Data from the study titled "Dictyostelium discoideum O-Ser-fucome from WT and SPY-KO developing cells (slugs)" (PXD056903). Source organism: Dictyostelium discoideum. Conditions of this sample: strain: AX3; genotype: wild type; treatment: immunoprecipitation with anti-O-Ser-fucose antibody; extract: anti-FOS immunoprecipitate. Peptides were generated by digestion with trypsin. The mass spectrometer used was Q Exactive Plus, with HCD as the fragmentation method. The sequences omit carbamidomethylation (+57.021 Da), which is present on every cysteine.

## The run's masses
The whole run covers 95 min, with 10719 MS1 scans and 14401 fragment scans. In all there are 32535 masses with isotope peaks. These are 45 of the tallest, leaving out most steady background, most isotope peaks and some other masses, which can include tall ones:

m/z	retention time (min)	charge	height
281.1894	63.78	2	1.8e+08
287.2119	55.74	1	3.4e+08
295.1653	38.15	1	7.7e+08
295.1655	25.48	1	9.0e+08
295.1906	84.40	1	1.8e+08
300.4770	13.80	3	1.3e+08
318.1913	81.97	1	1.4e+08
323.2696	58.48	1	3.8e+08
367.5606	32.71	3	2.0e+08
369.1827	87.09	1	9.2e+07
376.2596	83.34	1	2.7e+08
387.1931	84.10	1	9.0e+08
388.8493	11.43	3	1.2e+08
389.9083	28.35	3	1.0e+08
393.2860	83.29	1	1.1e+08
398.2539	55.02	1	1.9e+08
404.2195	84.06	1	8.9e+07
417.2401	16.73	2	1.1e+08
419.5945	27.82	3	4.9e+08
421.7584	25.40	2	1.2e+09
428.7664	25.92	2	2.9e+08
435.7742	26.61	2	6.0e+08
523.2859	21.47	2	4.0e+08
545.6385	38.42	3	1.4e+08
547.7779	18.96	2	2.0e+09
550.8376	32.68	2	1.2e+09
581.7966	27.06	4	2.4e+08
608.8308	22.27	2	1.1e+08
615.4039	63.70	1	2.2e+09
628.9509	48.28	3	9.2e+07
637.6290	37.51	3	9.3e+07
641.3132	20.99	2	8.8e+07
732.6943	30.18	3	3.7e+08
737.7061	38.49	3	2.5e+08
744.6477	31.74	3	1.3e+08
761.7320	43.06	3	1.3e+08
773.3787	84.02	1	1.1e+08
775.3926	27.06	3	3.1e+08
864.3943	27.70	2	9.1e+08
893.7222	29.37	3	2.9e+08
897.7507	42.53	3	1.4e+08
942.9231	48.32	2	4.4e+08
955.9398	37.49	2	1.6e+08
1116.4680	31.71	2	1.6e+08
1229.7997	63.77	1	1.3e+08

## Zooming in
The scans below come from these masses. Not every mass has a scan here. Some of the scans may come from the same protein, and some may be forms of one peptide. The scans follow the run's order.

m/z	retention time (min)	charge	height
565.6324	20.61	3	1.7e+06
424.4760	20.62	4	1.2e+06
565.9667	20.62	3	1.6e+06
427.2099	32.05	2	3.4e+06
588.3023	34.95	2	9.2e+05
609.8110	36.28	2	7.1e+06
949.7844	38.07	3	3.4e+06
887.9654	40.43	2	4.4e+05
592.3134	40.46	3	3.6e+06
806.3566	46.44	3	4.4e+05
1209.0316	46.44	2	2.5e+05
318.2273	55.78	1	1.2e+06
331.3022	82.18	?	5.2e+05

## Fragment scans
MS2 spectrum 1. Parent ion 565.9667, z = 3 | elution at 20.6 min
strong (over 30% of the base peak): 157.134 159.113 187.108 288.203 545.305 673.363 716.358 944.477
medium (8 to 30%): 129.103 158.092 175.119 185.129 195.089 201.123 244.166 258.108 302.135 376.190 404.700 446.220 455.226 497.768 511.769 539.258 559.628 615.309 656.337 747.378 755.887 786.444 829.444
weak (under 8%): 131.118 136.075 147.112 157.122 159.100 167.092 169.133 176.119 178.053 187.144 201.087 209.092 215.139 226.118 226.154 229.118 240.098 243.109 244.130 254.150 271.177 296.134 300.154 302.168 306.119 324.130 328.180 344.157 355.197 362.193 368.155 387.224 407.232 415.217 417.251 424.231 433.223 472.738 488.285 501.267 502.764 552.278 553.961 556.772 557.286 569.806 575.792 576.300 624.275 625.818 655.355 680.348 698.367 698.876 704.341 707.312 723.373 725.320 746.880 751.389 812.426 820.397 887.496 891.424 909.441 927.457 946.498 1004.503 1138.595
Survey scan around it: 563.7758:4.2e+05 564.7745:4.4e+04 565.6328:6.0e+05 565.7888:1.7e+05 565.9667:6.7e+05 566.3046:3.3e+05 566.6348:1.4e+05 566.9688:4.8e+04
Top hit: ALDKEGHGTIQGAELR with an M+1 precursor - very strong, 99%
Explained peaks: 157.134 (a_2), 545.305 (y_5), 673.363 (y_6), 288.203 (y_2), 185.129 (b_2), 175.119 (y_1), 755.887 (y_14²⁺), 656.337 (y_6-NH3), 559.628 (prec-H2O³⁺), 786.444 (y_7), 455.226 (b_9²⁺), 201.123 (LD-CO internal), 446.220 (b_9-H2O²⁺), 195.089 (GH internal), 376.190 (b_7²⁺), 258.108 (GAE internal), 404.700 (b_8²⁺), 511.769 (b_10²⁺), 158.092 (y_1-NH3), 747.378 (y_14-NH3²⁺), 229.118 (LD internal), 557.286 (b_5), 271.177 (y_2-NH3), 887.496 (y_8), 698.367 (y_13²⁺), 488.285 (y_4), 746.880 (y_14-H2O²⁺), 244.130 (DK internal), 704.341 (b_14²⁺), 306.119 (EGH-H2O internal), 575.792 (b_11²⁺), 417.251 (y_3), 502.764 (b_10-H2O²⁺), 655.355 (y_6-H2O), 569.806 (y_11²⁺), 300.154 (b_3), 324.130 (EGH internal), 215.139 (TI internal), 201.087 (AE internal), 167.092 (GH-CO internal), 240.098 (GAE-H2O internal), 1138.595 (y_11), 328.180 (y_6-H2O²⁺), 625.818 (y_12-NH3²⁺), 909.441 (b_9), 891.424 (b_9-H2O), 812.426 (y_15²⁺), 187.144 (TI-CO internal), 296.134 (HGT internal), 1004.503 (b_10-H2O)

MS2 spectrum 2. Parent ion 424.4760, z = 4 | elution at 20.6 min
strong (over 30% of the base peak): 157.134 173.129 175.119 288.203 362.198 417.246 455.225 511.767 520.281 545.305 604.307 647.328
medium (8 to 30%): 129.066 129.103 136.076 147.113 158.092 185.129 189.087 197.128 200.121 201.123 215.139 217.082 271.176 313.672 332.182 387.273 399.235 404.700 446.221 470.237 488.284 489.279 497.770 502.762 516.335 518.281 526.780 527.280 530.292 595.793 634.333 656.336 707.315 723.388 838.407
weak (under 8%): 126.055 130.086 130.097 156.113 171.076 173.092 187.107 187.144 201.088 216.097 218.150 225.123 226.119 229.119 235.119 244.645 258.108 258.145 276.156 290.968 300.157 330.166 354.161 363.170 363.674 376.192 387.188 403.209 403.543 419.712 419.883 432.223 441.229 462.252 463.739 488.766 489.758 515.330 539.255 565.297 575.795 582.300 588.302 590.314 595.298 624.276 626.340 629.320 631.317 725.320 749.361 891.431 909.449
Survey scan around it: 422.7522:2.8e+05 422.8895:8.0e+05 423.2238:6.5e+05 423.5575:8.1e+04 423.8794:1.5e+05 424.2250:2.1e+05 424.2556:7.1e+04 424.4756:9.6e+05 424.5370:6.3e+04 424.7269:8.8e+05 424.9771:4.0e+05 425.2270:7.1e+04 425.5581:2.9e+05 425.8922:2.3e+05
Top hit: ALDKEGHGTIQGAELR - very strong, 99%
Explained peaks: 545.305 (y_5), 417.246 (y_3), 288.203 (y_2), 175.119 (y_1), 157.134 (a_2), 511.767 (b_10²⁺), 604.307 (b_12²⁺), 455.225 (b_9²⁺), 185.129 (b_2), 446.221 (b_9-H2O²⁺), 201.123 (LD-CO internal), 399.235 (y_3-H2O), 595.793 (b_12-NH3²⁺), 488.284 (y_4), 158.092 (y_1-NH3), 197.128 (TI-H2O internal), 215.139 (TI internal), 656.336 (y_6-NH3), 502.762 (b_10-H2O²⁺), 271.176 (y_2-NH3), 129.066 (GA internal), 404.700 (b_8²⁺), 200.121 (y_3-H2O²⁺), 631.317 (b_13-NH3²⁺), 909.449 (b_9), 376.192 (b_7²⁺), 258.145 (KE internal), 244.645 (y_4²⁺), 173.092 (AE-CO internal), 229.119 (LD internal), 575.795 (b_11²⁺), 258.108 (GAE internal), 201.088 (AE internal), 187.144 (TI-CO internal), 403.209 (b_12³⁺), 595.298 (b_12-H2O²⁺), 300.157 (b_3), 891.431 (b_9-H2O)

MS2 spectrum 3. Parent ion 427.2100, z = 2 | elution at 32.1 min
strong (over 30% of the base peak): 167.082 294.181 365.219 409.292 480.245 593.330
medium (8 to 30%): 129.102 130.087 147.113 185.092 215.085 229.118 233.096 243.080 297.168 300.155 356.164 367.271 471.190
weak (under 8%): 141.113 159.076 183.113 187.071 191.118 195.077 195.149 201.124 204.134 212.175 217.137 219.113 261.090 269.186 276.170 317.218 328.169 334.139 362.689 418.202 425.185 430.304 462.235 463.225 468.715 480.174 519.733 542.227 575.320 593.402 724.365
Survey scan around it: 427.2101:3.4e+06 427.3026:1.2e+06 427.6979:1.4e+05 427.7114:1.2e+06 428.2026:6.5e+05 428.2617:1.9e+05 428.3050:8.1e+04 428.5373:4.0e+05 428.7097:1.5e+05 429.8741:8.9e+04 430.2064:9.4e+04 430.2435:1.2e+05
Top hit: EMLDAFK - very strong, 99%
Explained peaks: 480.245 (y_4), 593.330 (y_5), 365.219 (y_3), 294.181 (y_2), 147.113 (y_1), 129.102 (y_1-H2O), 229.118 (LD internal), 130.087 (y_1-NH3), 297.168 (y_5²⁺), 471.190 (b_4-H2O), 356.164 (b_3-H2O), 300.155 (LDA internal), 243.080 (b_2-H2O), 233.096 (a_2), 542.227 (b_5-H2O), 191.118 (AF-CO internal), 276.170 (y_2-H2O), 261.090 (b_2), 575.320 (y_5-H2O), 462.235 (y_4-H2O), 201.124 (LD-CO internal), 724.365 (y_6), 362.689 (y_6²⁺), 187.071 (DA internal), 159.076 (DA-CO internal), 219.113 (AF internal), 334.139 (DAF internal), 418.202 (prec-H2O²⁺)

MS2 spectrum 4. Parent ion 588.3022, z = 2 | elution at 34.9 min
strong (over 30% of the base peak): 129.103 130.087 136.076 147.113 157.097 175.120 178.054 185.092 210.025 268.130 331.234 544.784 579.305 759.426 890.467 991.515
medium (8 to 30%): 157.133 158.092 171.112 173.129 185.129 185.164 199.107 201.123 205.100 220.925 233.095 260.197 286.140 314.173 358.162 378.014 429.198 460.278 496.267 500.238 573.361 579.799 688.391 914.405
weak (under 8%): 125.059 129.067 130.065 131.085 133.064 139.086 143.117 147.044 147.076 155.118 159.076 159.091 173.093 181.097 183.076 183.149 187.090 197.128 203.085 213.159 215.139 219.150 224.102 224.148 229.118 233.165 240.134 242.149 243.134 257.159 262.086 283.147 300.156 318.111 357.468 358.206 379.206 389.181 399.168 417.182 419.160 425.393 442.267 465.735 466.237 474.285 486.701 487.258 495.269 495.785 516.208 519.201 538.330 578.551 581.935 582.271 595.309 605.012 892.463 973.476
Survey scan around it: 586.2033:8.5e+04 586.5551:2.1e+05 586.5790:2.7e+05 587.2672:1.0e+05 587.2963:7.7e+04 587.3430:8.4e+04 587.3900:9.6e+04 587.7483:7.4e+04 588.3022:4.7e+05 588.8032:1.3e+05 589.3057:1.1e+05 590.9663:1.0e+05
Top hit: SPTMADIEALK - very strong, 99%
Explained peaks: 157.097 (a_2), 759.426 (y_7), 129.103 (y_1-H2O), 185.092 (b_2), 890.467 (y_8), 991.515 (y_9), 147.113 (y_1), 331.234 (y_3), 130.087 (y_1-NH3), 268.130 (b_3-H2O), 544.784 (y_10²⁺), 201.123 (DI-CO internal), 205.100 (TM-CO internal), 286.140 (b_3), 171.112 (PT-CO internal), 688.391 (y_6), 460.278 (y_4), 157.133 (AL-CO internal), 573.361 (y_5), 260.197 (y_2), 429.198 (ADIE internal), 199.107 (PT internal), 314.173 (IEA internal), 185.129 (AL internal), 358.162 (DIE internal), 233.095 (TM internal), 487.258 (y_9-H2O²⁺), 399.168 (b_4-H2O), 215.139 (IE-CO internal), 417.182 (b_4), 229.118 (DI internal), 318.111 (MAD internal), 442.267 (y_4-H2O), 300.156 (ADI internal), 243.134 (IE internal), 203.085 (MA internal), 181.097 (PT-H2O internal), 419.160 (TMAD internal)

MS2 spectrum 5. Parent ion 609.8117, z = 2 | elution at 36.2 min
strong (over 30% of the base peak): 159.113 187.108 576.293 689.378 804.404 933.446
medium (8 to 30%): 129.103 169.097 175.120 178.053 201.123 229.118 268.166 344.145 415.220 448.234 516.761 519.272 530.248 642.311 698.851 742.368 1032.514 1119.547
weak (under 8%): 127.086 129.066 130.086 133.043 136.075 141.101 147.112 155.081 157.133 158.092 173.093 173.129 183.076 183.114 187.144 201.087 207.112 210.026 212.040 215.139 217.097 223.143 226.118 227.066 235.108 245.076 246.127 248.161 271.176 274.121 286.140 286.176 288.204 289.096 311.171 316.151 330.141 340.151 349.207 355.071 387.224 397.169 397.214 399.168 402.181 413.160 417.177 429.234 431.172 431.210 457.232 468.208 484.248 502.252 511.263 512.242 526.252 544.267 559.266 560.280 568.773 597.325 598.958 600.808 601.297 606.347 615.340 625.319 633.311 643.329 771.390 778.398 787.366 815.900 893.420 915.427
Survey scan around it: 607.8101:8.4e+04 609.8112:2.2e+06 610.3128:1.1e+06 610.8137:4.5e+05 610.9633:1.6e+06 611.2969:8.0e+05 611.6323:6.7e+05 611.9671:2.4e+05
Top hit: VSVEDIGACLR - very strong, 99%
Explained peaks: 576.293 (y_5), 933.446 (y_8), 804.404 (y_7), 689.378 (y_6), 187.108 (b_2), 159.113 (a_2), 268.166 (b_3-H2O), 175.120 (y_1), 1032.514 (y_9), 201.123 (VE-CO internal), 516.761 (y_9²⁺), 1119.547 (y_10), 519.272 (y_4), 344.145 (VED internal), 448.234 (y_3), 229.118 (VE internal), 530.248 (b_5), 415.220 (b_4), 169.097 (b_2-H2O), 289.096 (GAC internal), 643.329 (b_6), 288.204 (y_2), 625.319 (b_6-H2O), 560.280 (y_10²⁺), 246.127 (CL-CO internal), 245.076 (ED internal), 133.043 (imm. C(cam)), 316.151 (SVE internal), 600.808 (prec-H2O²⁺), 387.224 (a_4), 271.176 (y_2-NH3), 286.176 (b_3), 431.210 (y_3-NH3), 274.121 (CL internal), 158.092 (y_1-NH3), 286.140 (DIG internal), 227.066 (ED-H2O internal), 402.181 (IGAC internal), 615.340 (a_6), 457.232 (VEDI internal), 502.252 (a_5), 129.066 (GA internal), 771.390 (b_8), 601.297 (prec-NH3²⁺), 559.266 (y_5-NH3)

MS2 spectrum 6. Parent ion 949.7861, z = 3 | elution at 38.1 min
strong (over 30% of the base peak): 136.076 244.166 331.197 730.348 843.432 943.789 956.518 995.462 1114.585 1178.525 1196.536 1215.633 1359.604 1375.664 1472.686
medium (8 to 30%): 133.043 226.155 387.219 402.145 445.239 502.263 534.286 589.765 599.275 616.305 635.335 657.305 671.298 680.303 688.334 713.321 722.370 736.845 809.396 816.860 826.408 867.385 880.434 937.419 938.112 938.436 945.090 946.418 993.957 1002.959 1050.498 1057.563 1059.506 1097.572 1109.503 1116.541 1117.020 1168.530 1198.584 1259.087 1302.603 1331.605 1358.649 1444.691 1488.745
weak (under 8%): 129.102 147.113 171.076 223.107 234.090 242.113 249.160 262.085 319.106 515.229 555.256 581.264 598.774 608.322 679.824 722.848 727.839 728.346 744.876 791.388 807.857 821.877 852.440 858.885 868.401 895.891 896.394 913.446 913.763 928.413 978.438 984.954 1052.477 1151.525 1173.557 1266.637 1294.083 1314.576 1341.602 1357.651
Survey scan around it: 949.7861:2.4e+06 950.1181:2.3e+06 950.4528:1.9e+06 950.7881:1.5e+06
Top hit: unidentified

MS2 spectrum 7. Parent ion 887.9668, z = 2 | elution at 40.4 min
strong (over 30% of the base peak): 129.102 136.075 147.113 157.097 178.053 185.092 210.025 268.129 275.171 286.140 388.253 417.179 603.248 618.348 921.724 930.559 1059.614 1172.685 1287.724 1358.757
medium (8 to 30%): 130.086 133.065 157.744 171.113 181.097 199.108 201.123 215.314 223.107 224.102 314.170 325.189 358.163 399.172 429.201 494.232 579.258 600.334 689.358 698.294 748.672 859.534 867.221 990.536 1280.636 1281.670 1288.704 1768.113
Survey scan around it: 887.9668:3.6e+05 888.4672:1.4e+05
Against scan 4, this peptide measures about 599.33 Da heavier. The peaks in common include that scan's b_2, b_3, b_4 and y_1. Shifted by that mass: that scan's y_2 to 859.534 (y_8 here), y_3 to 930.559 (y_9 here), y_4 to 1059.614 (y_10 here), y_5 to 1172.685 (y_11 here), y_6 to 1287.724 (y_12 here).
Top hit: SPTMADIEALKTEIGAK - very strong, 99%
Explained peaks: 268.129 (b_3-H2O), 157.097 (a_2), 286.140 (b_3), 129.102 (y_1-H2O), 1358.757 (y_13), 1287.724 (y_12), 275.171 (y_3), 185.092 (b_2), 1059.614 (y_10), 147.113 (y_1), 603.248 (b_6), 930.559 (y_9), 618.348 (y_6), 388.253 (y_4), 417.179 (b_4), 1172.685 (y_11), 181.097 (PT-H2O internal), 399.172 (b_4-H2O), 171.113 (IG internal), 201.123 (y_2-NH3), 859.534 (y_8), 130.086 (y_1-NH3), 429.201 (ADIE internal), 199.108 (PT internal), 600.334 (y_6-H2O), 314.170 (IEA internal), 358.163 (DIE internal)

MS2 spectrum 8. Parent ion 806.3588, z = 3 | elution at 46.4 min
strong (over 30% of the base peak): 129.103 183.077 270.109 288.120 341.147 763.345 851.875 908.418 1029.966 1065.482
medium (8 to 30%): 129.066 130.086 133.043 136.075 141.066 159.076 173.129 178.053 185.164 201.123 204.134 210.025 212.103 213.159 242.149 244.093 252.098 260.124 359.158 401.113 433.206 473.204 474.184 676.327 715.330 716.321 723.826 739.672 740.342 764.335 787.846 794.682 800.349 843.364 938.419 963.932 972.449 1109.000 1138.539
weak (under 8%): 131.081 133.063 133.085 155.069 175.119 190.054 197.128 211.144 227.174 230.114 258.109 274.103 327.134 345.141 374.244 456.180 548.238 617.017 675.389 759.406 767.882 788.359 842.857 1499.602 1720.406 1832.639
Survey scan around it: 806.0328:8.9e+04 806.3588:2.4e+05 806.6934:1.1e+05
Top hit: [Acetyl]-SASADQIQECFSIFDKDNDGK - very strong, 99%
Explained peaks: 270.109 (b_3-H2O), 1029.966 (y_17²⁺), 183.077 (b_2-H2O), 341.147 (b_4-H2O), 851.875 (y_14²⁺), 908.418 (y_15²⁺), 129.103 (y_1-H2O), 763.345 (y_20³⁺), 288.120 (b_3), 1065.482 (y_18²⁺), 1109.000 (y_19²⁺), 739.672 (y_19³⁺), 244.093 (DQ internal), 938.419 (y_8), 843.364 (y_14-NH3²⁺), 800.349 (prec-H2O³⁺), 359.158 (b_4), 972.449 (y_16²⁺), 715.330 (b_7), 201.123 (SI internal), 204.134 (y_2), 173.129 (SI-CO internal), 676.327 (y_6), 260.124 (a_3), 212.103 (ASA-H2O internal), 159.076 (AS internal), 141.066 (AS-H2O internal), 473.204 (DKDN internal), 963.932 (y_16-NH3²⁺), 474.184 (b_5), 242.149 (QI internal), 787.846 (y_13²⁺), 133.043 (imm. C(cam)), 1138.539 (y_10), 130.086 (y_1-NH3), 433.206 (y_4), 230.114 (ASA internal), 274.103 (SAD internal), 345.141 (ASAD internal), 548.238 (y_5), 258.109 (QE internal), 456.180 (b_5-H2O), 131.081 (AS-CO internal)

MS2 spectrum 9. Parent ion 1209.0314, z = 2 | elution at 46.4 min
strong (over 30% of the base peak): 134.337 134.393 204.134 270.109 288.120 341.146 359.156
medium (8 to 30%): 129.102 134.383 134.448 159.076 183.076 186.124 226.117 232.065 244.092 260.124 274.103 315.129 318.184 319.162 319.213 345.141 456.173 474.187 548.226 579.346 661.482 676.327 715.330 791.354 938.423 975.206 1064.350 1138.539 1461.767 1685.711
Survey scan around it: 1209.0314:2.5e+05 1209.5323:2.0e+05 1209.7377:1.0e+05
Same neutral mass as scan 8, at another charge and at about the same time. Shared peaks include that scan's b_4, b_5, b_7, y_2, y_5, y_6, y_8 and y_10.
Top hit: [Acetyl]-SASADQIQECFSIFDKDNDGK - very strong, 99%
Explained peaks: 341.146 (b_4-H2O), 270.109 (b_3-H2O), 359.156 (b_4), 288.120 (b_3), 204.134 (y_2), 129.102 (y_1-H2O), 715.330 (b_7), 345.141 (ASAD internal), 183.076 (b_2-H2O), 548.226 (y_5), 676.327 (y_6), 791.354 (y_7), 474.187 (b_5), 274.103 (SAD internal), 456.173 (b_5-H2O), 244.092 (DQ internal), 315.129 (ADQ internal), 1685.711 (y_14-NH3), 260.124 (a_3), 319.162 (y_3), 1138.539 (y_10), 938.423 (y_8), 159.076 (AS internal), 186.124 (y_2-H2O)

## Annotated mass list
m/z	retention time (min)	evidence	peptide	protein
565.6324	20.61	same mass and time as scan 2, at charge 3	ALDKEGHGTIQGAELR	mlcE
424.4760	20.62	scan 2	ALDKEGHGTIQGAELR	mlcE
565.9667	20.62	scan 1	ALDKEGHGTIQGAELR with an M+1 precursor	mlcE
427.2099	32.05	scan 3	EMLDAFK	mlcE
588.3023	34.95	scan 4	SPTMADIEALK	mlcE
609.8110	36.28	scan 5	VSVEDIGACLR	mlcE
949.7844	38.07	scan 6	unassigned	-
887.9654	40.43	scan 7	SPTMADIEALKTEIGAK	mlcE
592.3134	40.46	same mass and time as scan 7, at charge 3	SPTMADIEALKTEIGAK	mlcE
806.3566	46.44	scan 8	[Acetyl]-SASADQIQECFSIFDKDNDGK	mlcE
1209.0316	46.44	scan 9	[Acetyl]-SASADQIQECFSIFDKDNDGK	mlcE
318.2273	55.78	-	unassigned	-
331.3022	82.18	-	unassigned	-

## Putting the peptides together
- Scans 1, 2, 3, 4, 5, 7, 8 and 9: 6 peptides of Myosin, essential light chain (mlcE, P09402). These scans cover residues 2-33, 38-54 and 79-101 of its 150 residues.